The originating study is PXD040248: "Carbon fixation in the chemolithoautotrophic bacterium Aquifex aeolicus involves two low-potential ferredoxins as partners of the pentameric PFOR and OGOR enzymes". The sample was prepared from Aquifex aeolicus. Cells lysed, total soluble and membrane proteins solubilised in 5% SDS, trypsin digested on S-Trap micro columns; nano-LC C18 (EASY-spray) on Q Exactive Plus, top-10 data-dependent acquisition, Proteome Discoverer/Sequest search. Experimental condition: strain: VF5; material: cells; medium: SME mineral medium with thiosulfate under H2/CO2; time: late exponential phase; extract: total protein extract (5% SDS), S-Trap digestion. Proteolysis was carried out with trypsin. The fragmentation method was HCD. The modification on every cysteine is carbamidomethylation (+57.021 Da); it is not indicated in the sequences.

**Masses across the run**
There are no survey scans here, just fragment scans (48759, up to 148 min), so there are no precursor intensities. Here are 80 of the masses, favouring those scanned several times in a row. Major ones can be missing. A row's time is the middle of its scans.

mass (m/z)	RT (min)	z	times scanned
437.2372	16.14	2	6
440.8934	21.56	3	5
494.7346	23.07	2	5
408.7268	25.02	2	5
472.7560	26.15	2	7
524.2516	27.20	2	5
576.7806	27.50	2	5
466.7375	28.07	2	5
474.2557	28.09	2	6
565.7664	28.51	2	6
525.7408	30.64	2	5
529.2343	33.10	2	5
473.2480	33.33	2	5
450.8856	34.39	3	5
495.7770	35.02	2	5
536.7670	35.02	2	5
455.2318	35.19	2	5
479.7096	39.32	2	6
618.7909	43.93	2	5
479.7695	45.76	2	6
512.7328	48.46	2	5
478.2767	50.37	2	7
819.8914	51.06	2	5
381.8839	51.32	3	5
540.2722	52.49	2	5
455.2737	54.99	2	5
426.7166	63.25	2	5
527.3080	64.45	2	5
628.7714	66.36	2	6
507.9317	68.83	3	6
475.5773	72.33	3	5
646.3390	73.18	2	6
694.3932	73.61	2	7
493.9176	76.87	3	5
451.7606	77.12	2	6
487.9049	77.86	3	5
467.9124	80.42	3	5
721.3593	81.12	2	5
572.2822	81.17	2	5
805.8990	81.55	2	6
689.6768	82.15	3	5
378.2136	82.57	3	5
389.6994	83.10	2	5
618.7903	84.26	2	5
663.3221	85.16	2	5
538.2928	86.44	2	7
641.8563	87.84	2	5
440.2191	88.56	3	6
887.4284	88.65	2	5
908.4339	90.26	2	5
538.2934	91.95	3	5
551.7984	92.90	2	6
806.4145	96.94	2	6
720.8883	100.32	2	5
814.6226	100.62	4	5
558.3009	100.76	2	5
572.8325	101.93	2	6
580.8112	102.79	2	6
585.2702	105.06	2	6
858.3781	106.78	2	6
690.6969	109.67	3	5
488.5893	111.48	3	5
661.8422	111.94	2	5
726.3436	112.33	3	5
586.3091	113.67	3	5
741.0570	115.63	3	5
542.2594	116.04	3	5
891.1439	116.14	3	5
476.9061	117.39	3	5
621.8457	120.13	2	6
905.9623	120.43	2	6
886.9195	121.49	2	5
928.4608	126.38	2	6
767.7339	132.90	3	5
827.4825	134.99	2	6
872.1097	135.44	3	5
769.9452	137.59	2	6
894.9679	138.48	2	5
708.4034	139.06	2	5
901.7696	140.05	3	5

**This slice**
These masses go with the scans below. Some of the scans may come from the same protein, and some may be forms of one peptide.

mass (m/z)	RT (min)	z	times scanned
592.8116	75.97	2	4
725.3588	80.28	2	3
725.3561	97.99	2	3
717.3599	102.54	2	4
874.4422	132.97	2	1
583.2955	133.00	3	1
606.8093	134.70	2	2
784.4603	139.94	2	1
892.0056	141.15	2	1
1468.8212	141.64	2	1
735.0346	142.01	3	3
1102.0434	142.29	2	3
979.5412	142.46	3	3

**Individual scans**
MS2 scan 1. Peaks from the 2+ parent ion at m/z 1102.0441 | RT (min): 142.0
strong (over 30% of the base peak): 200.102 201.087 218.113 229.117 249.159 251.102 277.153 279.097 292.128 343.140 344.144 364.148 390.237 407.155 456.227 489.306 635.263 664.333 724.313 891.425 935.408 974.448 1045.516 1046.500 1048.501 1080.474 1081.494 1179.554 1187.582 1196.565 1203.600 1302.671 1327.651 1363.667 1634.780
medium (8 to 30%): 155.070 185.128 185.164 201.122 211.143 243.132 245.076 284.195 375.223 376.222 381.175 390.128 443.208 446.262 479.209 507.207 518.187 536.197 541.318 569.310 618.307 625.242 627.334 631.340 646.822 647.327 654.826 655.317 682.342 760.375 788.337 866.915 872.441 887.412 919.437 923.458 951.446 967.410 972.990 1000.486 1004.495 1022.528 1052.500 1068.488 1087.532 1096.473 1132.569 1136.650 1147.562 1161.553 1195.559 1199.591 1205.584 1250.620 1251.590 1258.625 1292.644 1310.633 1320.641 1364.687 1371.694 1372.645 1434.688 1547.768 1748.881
Peptide: IPGGMISNMVAQLMEANALDK - 99%
Fragment annotation:
mz,ion
211.143,b2
375.223,y3
446.262,y4
456.227,b5
541.318,a6
569.310,b6
631.340,y6
760.375,y7
891.425,y8
1000.486,b10
1004.495,y9
1045.516,y20^2
1132.569,y10
1199.591,b12
1203.600,y11
1302.671,y12
1547.768,y14
1634.780,y15

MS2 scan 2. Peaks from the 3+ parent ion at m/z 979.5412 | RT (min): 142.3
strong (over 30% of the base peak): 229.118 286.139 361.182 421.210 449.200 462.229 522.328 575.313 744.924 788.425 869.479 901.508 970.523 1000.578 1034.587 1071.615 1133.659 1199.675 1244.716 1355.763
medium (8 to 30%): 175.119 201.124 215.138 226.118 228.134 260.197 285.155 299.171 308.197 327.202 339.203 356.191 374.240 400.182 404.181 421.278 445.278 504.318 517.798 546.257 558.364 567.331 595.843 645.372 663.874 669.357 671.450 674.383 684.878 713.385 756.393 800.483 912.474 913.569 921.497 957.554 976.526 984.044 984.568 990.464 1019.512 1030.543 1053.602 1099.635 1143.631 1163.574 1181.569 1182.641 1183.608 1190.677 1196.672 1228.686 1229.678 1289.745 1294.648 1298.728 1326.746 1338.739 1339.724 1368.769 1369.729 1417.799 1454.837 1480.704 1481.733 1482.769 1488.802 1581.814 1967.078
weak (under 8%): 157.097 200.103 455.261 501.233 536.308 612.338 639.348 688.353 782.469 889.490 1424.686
Peptide: DLGYPPLLTPSSQIVGVQAVLNVITGER - 99%
Fragment annotation:
mz,ion
157.097,int. VG
175.119,y1
200.103,int. QA
201.124,a2
215.138,int. LT
228.134,int. VQ
229.118,b2
285.155,int. GVQ
286.139,b3
299.171,int. VQA
308.197,int. PPL
327.202,int. VLN
356.191,int. GVQA
361.182,y3
400.182,int. PSSQ
421.210,a4
421.278,int. PPLL
449.200,b4
462.229,y4
522.328,int. PPLLT
536.308,y10^2
546.257,b5
575.313,y5
612.338,int. PSSQIV
674.383,y6
756.393,b7
788.425,y7
869.479,b8
901.508,y8
970.523,b9
984.044,y19^2
1000.578,y9
1053.602,y10-H2O
1071.615,y10
1182.641,y11-NH3
1199.675,y11
1244.716,y24^2
1298.728,y12
1338.739,y13-NH3
1355.763,y13
1454.837,y14
1482.769,b14
1967.078,y19

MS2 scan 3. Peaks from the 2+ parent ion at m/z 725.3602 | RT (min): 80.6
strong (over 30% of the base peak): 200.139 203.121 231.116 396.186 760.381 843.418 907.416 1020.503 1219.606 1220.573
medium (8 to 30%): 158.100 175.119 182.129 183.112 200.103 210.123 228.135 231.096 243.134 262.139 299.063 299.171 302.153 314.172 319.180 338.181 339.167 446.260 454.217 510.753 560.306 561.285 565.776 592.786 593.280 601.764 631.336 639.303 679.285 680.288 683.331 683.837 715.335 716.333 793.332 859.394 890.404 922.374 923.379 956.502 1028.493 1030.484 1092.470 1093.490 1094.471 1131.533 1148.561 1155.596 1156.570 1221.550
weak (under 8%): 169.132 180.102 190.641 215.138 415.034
Relative to scan 1, this peptide measures about 753.37 Da lighter. Shared peaks include scan 1's y4, y6 and y7.
Peptide: MVAQLM[+15.9949]EANALDK - 99%
Fragment annotation:
mz,ion
200.103,int. AQ
203.121,a2
231.116,b2
262.139,y2
299.171,int. VAQ
302.153,b3
446.260,y4
454.217,y8^2
510.753,y9^2
560.306,y5
565.776,y10-H2O^2
631.336,y6
760.381,y7
843.418,y8-CH4SO
890.404,b8
907.416,y8
956.502,y9-CH4SO
1020.503,y9
1131.533,y10-NH3
1148.561,y10
1155.596,y11-CH4SO
1219.606,y11

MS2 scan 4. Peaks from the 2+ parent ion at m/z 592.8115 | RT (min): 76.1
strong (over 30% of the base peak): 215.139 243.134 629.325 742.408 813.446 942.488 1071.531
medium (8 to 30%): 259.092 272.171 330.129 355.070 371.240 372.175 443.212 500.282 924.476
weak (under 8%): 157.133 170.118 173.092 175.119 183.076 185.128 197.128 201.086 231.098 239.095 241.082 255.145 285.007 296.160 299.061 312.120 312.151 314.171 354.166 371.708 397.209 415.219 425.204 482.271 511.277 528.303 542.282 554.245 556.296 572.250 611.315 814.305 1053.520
Peptide: IEEALEEVPR - 99%
Fragment annotation:
mz,ion
157.133,int. AL-CO
173.092,int. EA-CO
175.119,y1
183.076,int. EA-H2O
185.128,int. AL
197.128,int. VP
201.086,int. EA
215.139,a2
231.098,int. EE-CO
241.082,int. EE-H2O
243.134,b2
255.145,y2-NH3
259.092,int. EE
272.171,y2
296.160,int. EAL-H2O
312.120,int. EEA-H2O
314.171,int. EAL
330.129,int. EEA
354.166,b3-H2O
371.240,y3
371.708,y6^2
372.175,b3
415.219,a4
425.204,b4-H2O
443.212,b4
482.271,y4-H2O
500.282,y4
528.303,a5
556.296,b5
611.315,y5-H2O
629.325,y5
742.408,y6
813.446,y7
924.476,y8-H2O
942.488,y8
1053.520,y9-H2O
1071.531,y9

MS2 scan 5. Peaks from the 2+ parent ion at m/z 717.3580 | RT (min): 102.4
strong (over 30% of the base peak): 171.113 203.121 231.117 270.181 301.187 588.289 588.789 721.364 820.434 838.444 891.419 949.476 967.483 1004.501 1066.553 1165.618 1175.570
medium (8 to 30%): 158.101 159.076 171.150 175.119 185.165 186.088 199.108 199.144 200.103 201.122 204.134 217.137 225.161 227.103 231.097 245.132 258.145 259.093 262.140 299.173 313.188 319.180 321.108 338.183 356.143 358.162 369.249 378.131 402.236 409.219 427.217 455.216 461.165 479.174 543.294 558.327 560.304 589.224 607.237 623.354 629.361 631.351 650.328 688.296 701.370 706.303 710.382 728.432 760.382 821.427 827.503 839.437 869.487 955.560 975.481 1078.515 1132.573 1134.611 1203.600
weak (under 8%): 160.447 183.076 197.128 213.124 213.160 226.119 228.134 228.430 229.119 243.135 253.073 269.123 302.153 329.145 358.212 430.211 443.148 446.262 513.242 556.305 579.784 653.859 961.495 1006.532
Against scan 3, this peptide measures about 16.00 Da lighter. The peaks in common include that scan's b2, b3, y2, y4, y5, y6 and y7. Moved by the same mass: scan 3's y8 to 891.419, y9 to 1004.501, y10 to 1132.573, y11 to 1203.600.
Peptide: MVAQLMEANALDK - 99%
Fragment annotation:
mz,ion
203.121,a2
231.117,b2
262.140,y2
302.153,b3
430.211,b4
446.262,y4
543.294,b5
560.304,y5
631.351,y6
760.382,y7
891.419,y8
1004.501,y9
1132.573,y10
1203.600,y11

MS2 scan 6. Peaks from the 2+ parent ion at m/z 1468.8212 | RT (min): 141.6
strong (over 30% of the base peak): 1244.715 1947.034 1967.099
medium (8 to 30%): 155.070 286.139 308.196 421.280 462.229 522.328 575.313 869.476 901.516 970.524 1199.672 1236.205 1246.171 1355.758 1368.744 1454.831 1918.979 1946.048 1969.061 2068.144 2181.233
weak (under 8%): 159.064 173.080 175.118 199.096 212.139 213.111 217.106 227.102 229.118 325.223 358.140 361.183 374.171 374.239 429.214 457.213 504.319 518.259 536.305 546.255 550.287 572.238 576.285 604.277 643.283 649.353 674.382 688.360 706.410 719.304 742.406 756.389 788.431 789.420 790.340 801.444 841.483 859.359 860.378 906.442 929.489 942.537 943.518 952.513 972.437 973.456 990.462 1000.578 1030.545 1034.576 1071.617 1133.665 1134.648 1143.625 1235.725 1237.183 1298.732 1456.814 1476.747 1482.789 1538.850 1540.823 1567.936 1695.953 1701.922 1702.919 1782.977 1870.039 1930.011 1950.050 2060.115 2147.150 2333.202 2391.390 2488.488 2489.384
Same neutral mass as scan 2, in a different charge state. Recurring here: scan 2's y9, y10, y11, y12, y13, y14, y19 and y24^2.
Peptide: DLGYPPLLTPSSQIVGVQAVLNVITGER - 90%
Fragment annotation:
mz,ion
175.118,y1
229.118,b2
286.139,b3
308.196,int. PPL
361.183,y3
421.280,int. PPLL
462.229,y4
518.259,a5
522.328,int. PPLLT
546.255,b5
575.313,y5
674.382,y6
756.389,b7
788.431,y7
841.483,a8
869.476,b8
901.516,y8
952.513,b9-H2O
970.524,b9
1000.578,y9
1034.576,y20^2
1071.617,y10
1199.672,y11
1235.725,y24-H2O^2
1236.205,y24-NH3^2
1244.715,y24^2
1298.732,y12
1355.758,y13
1454.831,y14
1482.789,b14
1567.936,y15
1695.953,y16
1782.977,y17
1870.039,y18
1950.050,y19-NH3
1967.099,y19
2068.144,y20
2181.233,y21
2391.390,y23

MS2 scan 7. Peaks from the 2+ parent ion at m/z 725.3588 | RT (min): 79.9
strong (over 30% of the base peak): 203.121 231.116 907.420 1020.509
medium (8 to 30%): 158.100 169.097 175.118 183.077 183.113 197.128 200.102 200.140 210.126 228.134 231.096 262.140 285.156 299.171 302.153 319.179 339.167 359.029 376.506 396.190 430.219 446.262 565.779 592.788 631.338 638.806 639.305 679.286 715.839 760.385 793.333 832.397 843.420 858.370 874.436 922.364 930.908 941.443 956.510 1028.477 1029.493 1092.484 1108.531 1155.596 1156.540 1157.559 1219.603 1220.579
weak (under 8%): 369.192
Same precursor as scan 3. The peaks in common include that scan's b3, y2, y4, y6, y7, y8, y9 and y11.
Peptide: MVAQLM[+15.9949]EANALDK - 99%
Fragment annotation:
mz,ion
200.102,int. AQ
203.121,a2
231.116,b2
262.140,y2
299.171,int. VAQ
302.153,b3
446.262,y4
565.779,y10-H2O^2
631.338,y6
760.385,y7
843.420,y8-CH4SO
907.420,y8
956.510,y9-CH4SO
1020.509,y9
1155.596,y11-CH4SO
1219.603,y11

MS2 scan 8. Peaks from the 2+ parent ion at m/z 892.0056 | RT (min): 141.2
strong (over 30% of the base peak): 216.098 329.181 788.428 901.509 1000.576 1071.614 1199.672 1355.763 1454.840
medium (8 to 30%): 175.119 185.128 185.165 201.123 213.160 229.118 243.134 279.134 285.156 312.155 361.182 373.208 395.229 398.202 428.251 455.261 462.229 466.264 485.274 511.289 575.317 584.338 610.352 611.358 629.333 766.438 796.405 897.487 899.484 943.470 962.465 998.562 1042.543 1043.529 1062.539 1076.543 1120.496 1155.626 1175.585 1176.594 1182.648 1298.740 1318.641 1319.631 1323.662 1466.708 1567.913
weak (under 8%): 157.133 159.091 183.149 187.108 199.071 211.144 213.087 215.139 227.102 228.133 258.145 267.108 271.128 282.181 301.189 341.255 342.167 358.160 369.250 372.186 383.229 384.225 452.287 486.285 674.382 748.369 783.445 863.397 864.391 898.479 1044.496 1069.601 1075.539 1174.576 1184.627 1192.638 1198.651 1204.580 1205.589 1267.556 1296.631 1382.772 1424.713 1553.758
Relative to scan 2, this peptide measures about 1153.61 Da lighter. The peaks in common include that scan's y7, y8, y9, y10, y11, y12, y13 and y14.
Peptide: SQIVGVQAVLNVITGER - 99%
Fragment annotation:
mz,ion
175.119,y1
185.165,int. IV-CO
199.071,b2-NH3
213.160,int. IV
215.139,int. IT
216.098,b2
228.133,int. VQ
285.156,int. GVQ
301.189,a3
312.155,b3-NH3
329.181,b3
361.182,y3
369.250,int. IVGV
384.225,int. VGVQ
428.251,b4
462.229,y4
485.274,b5
575.317,y5
584.338,b6
674.382,y6
788.428,y7
901.509,y8
1000.576,y9
1071.614,y10
1182.648,y11-NH3
1199.672,y11
1298.740,y12
1355.763,y13
1454.840,y14
1567.913,y15

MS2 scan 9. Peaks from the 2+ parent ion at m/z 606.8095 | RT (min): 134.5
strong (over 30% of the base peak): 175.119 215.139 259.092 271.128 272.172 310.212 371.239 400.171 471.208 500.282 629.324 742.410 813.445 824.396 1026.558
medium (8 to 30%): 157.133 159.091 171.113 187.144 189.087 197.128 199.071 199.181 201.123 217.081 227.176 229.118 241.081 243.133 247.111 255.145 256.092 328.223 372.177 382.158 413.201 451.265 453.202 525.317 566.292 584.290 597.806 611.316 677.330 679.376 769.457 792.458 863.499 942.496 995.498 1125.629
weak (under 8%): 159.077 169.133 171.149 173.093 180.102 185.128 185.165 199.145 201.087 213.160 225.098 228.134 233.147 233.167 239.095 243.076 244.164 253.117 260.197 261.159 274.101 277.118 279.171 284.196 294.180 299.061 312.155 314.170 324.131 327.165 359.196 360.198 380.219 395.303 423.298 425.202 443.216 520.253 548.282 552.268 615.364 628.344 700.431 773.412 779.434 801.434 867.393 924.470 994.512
Compared with scan 4, this peptide measures about 28.00 Da heavier. Shared peaks include scan 4's y1, y2, y3, y4, y5, y6, y7 and y8. Shifted by that mass: that scan's b2 to 271.128, b3 to 400.171, b4 to 471.208, b5 to 584.290.
Peptide: [+27.9949]-IEEALEEVPR - 90%
Fragment annotation:
mz,ion
157.133,int. AL-CO
169.133,int. VP-CO
173.093,int. EA-CO
175.119,y1
185.128,int. AL
197.128,int. VP
201.087,int. EA
201.123,int. EV-CO
229.118,int. EV
241.081,int. EE-H2O
243.133,a2
253.117,b2-H2O
255.145,y2-NH3
259.092,int. EE
271.128,b2
272.172,y2
314.170,int. EAL
371.239,y3
372.177,a3
382.158,b3-H2O
400.171,b3
443.216,a4
453.202,b4-H2O
471.208,b4
500.282,y4
584.290,b5
597.806,precursor-H2O^2
611.316,y5-H2O
629.324,y5
742.410,y6
813.445,y7
924.470,y8-H2O
942.496,y8

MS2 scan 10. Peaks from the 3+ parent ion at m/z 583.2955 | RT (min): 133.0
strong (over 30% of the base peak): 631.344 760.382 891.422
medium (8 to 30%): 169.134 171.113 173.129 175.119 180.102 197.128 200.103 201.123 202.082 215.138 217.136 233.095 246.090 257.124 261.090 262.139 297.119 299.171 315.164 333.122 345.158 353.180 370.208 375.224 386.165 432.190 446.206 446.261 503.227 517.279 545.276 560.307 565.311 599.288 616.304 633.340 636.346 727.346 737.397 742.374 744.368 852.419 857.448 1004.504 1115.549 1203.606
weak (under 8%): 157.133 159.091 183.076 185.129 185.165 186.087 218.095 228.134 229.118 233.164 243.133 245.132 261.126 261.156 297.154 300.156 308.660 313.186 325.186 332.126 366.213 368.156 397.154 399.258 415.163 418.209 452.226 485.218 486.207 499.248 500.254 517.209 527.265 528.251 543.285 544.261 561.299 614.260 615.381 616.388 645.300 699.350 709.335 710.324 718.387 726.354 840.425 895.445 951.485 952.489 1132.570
Against scan 5, this peptide measures about 314.16 Da heavier. Recurring here: scan 5's y4, y5, y6, y7, y8, y9, y10 and y11. Shifted by that mass: scan 5's b2 to 545.276 (b5 here), b3 to 616.304 (b6 here), b4 to 744.368 (b7 here), b5 to 857.448 (b8 here).
Peptide: ISNMVAQLMEANALDK - 99%
Fragment annotation:
mz,ion
157.133,int. AL-CO
171.113,int. VA
173.129,a2
185.129,int. AL
186.087,int. AN
200.103,int. AQ
201.123,b2
202.082,int. SN
217.136,int. LM-CO
218.095,int. NM-CO
229.118,int. LD
233.095,int. ME-CO
245.132,int. LM
246.090,int. NM
257.124,int. ANA
261.090,int. ME
262.139,y2
297.154,b3-H2O
299.171,int. VAQ
300.156,int. ALD
313.186,int. AQL
315.164,b3
332.126,int. MEA
333.122,int. SNM
345.158,int. NMV
370.208,int. ANAL
375.224,y3
386.165,int. EANA
418.209,a4
432.190,int. SNMV
446.206,b4
446.261,y4
517.279,a5
527.265,b5-H2O
528.251,b5-NH3
543.285,y5-NH3
545.276,b5
560.307,y5
599.288,b6-NH3
616.304,b6
631.344,y6
726.354,b7-H2O
727.346,b7-NH3
742.374,y7-H2O
744.368,b7
760.382,y7
840.425,b8-NH3
857.448,b8
891.422,y8
1004.504,y9
1115.549,y10-NH3
1132.570,y10
1203.606,y11

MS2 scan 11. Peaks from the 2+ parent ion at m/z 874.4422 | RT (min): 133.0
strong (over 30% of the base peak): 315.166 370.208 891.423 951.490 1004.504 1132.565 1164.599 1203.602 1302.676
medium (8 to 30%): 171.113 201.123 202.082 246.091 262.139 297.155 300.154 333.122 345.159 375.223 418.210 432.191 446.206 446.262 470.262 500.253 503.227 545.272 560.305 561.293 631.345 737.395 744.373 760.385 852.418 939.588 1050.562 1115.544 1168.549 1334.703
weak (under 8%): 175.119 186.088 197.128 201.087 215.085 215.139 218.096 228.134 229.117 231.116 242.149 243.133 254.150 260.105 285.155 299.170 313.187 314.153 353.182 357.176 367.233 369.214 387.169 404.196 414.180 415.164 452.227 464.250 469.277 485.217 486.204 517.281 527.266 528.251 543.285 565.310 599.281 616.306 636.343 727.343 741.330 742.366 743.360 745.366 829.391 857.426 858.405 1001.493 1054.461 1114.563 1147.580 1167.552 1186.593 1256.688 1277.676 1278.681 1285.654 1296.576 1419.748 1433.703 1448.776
The same neutral mass as scan 10, at another charge and at about the same time. The peaks in common include scan 10's y4, y5, y6, y7, y8, y9, y10 and y11.
Peptide: ISNMVAQLMEANALDK - 99%
Fragment annotation:
mz,ion
171.113,int. VA
186.088,int. AN
201.087,int. EA
201.123,b2
202.082,int. SN
218.096,int. NM-CO
229.117,int. LD
231.116,int. MV
242.149,int. QL
246.091,int. NM
262.139,y2
297.155,b3-H2O
299.170,int. VAQ
300.154,int. ALD
313.187,int. AQL
315.166,b3
333.122,int. SNM
345.159,int. NMV
370.208,int. ANAL
375.223,y3
418.210,a4
432.191,int. SNMV
446.206,b4
446.262,y4
517.281,a5
527.266,b5-H2O
528.251,b5-NH3
543.285,y5-NH3
545.272,b5
560.305,y5
599.281,b6-NH3
616.306,b6
631.345,y6
727.343,b7-NH3
742.366,y7-H2O
743.360,y7-NH3
744.373,b7
760.385,y7
891.423,y8
1004.504,y9
1114.563,y10-H2O
1115.544,y10-NH3
1132.565,y10
1186.593,y11-NH3
1203.602,y11
1285.654,y12-NH3
1302.676,y12
1433.703,y13

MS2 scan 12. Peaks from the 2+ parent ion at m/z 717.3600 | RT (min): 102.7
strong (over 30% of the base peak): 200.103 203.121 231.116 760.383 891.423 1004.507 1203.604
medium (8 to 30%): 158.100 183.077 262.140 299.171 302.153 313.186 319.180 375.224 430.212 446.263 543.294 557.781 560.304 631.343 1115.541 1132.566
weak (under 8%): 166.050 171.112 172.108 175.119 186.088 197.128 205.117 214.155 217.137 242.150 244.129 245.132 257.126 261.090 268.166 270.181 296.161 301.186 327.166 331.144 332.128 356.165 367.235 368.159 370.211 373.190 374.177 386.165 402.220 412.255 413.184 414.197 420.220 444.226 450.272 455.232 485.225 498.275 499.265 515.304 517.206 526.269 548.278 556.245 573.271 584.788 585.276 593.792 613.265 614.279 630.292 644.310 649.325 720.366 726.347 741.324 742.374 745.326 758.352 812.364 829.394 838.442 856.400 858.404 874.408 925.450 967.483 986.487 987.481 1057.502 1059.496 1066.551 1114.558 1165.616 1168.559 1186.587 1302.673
The same precursor as scan 5 and at about the same time. Recurring here: scan 5's y4, y5, y6, y7, y8, y9, y10 and y11.
Peptide: MVAQLMEANALDK - 99%
Fragment annotation:
mz,ion
171.112,int. VA
172.108,int. AQ-CO
186.088,int. AN
200.103,int. AQ
203.121,a2
214.155,int. QL-CO
217.137,int. LM-CO
231.116,b2
242.150,int. QL
244.129,y2-H2O
245.132,int. LM
257.126,int. ANA
261.090,int. ME
262.140,y2
299.171,int. VAQ
302.153,b3
313.186,int. AQL
332.128,int. MEA
356.165,int. LME-H2O
370.211,int. ANAL
373.190,int. QLM
374.177,int. LME
375.224,y3
386.165,int. EANA
402.220,a4
412.255,int. VAQL
413.184,b4-NH3
414.197,int. NALD
430.212,b4
444.226,int. AQLM
446.263,y4
515.304,a5
526.269,b5-NH3
543.294,b5
557.781,y10-H2O^2
560.304,y5
593.792,y11-NH3^2
631.343,y6
742.374,y7-H2O
760.383,y7
856.400,b8-H2O
874.408,b8
891.423,y8
987.481,y9-NH3
1004.507,y9
1059.496,b10
1114.558,y10-H2O
1115.541,y10-NH3
1132.566,y10
1186.587,y11-NH3
1203.604,y11
1302.673,y12

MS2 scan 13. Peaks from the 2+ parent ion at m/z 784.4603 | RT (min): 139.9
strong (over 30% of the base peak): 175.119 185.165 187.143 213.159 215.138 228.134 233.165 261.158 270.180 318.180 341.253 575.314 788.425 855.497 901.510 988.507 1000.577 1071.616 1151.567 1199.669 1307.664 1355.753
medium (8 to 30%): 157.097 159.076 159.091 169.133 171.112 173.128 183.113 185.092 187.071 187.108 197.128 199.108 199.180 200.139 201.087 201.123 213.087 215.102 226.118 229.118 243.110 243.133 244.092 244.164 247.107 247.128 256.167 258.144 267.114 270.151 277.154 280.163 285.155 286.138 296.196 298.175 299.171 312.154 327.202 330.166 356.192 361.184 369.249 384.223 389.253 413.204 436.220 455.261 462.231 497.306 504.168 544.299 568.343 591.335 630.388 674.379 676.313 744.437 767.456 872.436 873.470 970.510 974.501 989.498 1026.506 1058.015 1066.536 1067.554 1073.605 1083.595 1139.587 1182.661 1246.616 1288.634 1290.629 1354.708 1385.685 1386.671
Compared with scan 8, this peptide measures about 215.09 Da lighter. Shared peaks include scan 8's y5, y6, y7, y8, y9, y10, y11 and y13. Moved by the same mass: scan 8's b4 to 213.159 (b2 here), b5 to 270.180 (b3 here), b6 to 369.249 (b4 here).
Peptide: IVGVQAVLNVITGER - 99%
Fragment annotation:
mz,ion
175.119,y1
185.165,a2
213.159,b2
256.167,int. VGV
270.180,b3
285.155,int. GVQ
299.171,int. VQA
327.202,int. VLN
341.253,a4
356.192,int. GVQA
361.184,y3
369.249,b4
384.223,int. VGVQ
462.231,y4
497.306,b5
568.343,b6
575.314,y5
591.335,y11-H2O^2
674.379,y6
788.425,y7
901.510,y8
1000.577,y9
1071.616,y10
1199.669,y11
1355.753,y13

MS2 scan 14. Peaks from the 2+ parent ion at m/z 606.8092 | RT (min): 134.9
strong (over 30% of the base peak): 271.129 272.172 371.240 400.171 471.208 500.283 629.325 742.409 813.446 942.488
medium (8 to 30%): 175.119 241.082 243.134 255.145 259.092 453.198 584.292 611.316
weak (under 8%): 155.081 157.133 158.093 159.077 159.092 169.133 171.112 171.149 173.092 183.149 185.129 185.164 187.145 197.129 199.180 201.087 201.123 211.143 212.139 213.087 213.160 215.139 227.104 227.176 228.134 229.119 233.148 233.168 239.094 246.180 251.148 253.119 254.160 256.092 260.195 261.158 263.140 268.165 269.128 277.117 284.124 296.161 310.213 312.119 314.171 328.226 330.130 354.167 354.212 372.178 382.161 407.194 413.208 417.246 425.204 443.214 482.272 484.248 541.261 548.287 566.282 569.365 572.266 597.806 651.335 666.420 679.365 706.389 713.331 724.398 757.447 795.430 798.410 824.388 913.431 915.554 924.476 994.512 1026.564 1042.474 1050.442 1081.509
The same precursor as scan 9 and at about the same time. Shared peaks include scan 9's y1, y2, y3, y4, y5, y6, y7 and y8.
Peptide: [+27.9949]-IEEALEEVPR - 85%; something unlisted - 15%
Fragment annotation:
mz,ion
157.133,int. AL-CO
158.093,y1-NH3
169.133,int. VP-CO
173.092,int. EA-CO
175.119,y1
185.129,int. AL
197.129,int. VP
201.087,int. EA
201.123,int. EV-CO
229.119,int. EV
241.082,int. EE-H2O
243.134,a2
253.119,b2-H2O
254.160,y2-H2O
255.145,y2-NH3
259.092,int. EE
271.129,b2
272.172,y2
296.161,int. EAL-H2O
312.119,int. EEA-H2O
314.171,int. EAL
330.130,int. EEA
354.212,y3-NH3
371.240,y3
372.178,a3
382.161,b3-H2O
400.171,b3
443.214,a4
453.198,b4-H2O
471.208,b4
482.272,y4-H2O
500.283,y4
566.282,b5-H2O
584.292,b5
597.806,precursor-H2O^2
611.316,y5-H2O
629.325,y5
713.331,b6
724.398,y6-H2O
742.409,y6
795.430,y7-H2O
813.446,y7
924.476,y8-H2O
942.488,y8

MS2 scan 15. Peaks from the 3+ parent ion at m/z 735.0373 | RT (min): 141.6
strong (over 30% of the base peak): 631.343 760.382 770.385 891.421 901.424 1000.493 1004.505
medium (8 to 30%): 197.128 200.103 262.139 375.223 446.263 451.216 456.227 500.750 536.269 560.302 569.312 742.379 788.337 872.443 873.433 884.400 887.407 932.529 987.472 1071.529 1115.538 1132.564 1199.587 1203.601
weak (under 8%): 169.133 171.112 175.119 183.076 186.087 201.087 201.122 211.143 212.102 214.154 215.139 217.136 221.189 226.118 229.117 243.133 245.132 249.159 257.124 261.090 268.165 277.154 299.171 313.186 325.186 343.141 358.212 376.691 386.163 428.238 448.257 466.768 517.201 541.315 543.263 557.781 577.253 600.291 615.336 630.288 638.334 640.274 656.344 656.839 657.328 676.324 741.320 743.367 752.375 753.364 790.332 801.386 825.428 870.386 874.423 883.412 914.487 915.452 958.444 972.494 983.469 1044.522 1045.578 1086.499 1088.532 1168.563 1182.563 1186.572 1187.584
Same neutral mass as scan 1, at another charge and at about the same time. Recurring here: scan 1's y3, y4, y6, y7, y8, y9, y10 and y11.
Peptide: IPGGMISNMVAQLMEANALDK - 95%
Fragment annotation:
mz,ion
171.112,int. VA
183.076,int. EA-H2O
186.087,int. AN
200.103,int. AQ
201.087,int. EA
201.122,int. IS
211.143,b2
212.102,int. PGG
217.136,int. MI-CO
229.117,int. LD
245.132,int. MI
257.124,int. ANA
261.090,int. ME
262.139,y2
268.165,b3
299.171,int. VAQ
313.186,int. AQL
325.186,b4
343.141,int. PGGM
375.223,y3
386.163,int. EANA
446.263,y4
456.227,b5
541.315,a6
557.781,y10-H2O^2
560.302,y5
569.312,b6
631.343,y6
638.334,b7-H2O
656.344,b7
752.375,b8-H2O
753.364,b8-NH3
760.382,y7
770.385,b8
873.433,a9
883.412,b9-H2O
884.400,b9-NH3
891.421,y8
901.424,b9
972.494,a10
983.469,b10-NH3
987.472,y9-NH3
1000.493,b10
1004.505,y9
1071.529,b11
1115.538,y10-NH3
1132.564,y10
1182.563,b12-NH3
1186.572,y11-NH3
1187.584,y11-NH3+i
1199.587,b12
1203.601,y11

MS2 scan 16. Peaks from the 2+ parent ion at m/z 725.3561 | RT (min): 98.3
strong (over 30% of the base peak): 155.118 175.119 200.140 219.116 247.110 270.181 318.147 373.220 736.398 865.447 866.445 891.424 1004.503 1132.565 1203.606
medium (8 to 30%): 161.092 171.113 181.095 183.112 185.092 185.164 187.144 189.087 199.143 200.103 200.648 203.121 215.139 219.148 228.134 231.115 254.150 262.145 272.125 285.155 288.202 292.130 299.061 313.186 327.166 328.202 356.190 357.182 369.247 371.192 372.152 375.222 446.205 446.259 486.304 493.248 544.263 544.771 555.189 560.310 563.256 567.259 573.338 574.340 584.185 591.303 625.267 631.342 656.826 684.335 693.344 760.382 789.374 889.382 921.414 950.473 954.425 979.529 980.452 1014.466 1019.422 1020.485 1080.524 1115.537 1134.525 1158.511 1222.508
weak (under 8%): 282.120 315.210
Same precursor as scan 7, but 18 min later. A modification may sit on another residue here, which would move the fragments between the two sites. Recurring here: that scan's y2, y4, y6 and y7.
Peptide: M[+15.9949]VAQLMEANALDK - 99%
Fragment annotation:
mz,ion
183.112,b2-CH4SO
219.116,a2
247.110,b2
254.150,b3-CH4SO
262.145,y2
313.186,int. AQL
318.147,b3
375.222,y3
446.205,b4
446.259,y4
560.310,y5
631.342,y6
760.382,y7
891.424,y8
1004.503,y9
1115.537,y10-NH3
1132.565,y10
1203.606,y11

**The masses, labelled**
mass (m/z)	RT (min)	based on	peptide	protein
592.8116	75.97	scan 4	IEEALEEVPR	pycA
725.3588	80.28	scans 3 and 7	MVAQLM[+15.9949]EANALDK	pycA
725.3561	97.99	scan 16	M[+15.9949]VAQLMEANALDK	pycA
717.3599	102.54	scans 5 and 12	MVAQLMEANALDK	pycA
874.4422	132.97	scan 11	ISNMVAQLMEANALDK	pycA
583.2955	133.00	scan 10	ISNMVAQLMEANALDK	pycA
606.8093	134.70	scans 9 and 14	[+27.9949]-IEEALEEVPR	pycA
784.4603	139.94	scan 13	IVGVQAVLNVITGER	pycA
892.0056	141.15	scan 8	SQIVGVQAVLNVITGER	pycA
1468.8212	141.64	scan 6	DLGYPPLLTPSSQIVGVQAVLNVITGER	pycA
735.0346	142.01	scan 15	IPGGMISNMVAQLMEANALDK	pycA
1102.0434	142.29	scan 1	IPGGMISNMVAQLMEANALDK	pycA
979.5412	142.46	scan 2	DLGYPPLLTPSSQIVGVQAVLNVITGER	pycA

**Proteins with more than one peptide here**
- Scans 1, 2, 3, 4, 5, 6, 7, 8, 9, 10, 11, 12, 13, 14, 15 and 16: 7 peptides of Pyruvate carboxylase c-terminal domain (pycA, O67484). These scans cover residues 321-351 and 355-382 of its 655 residues.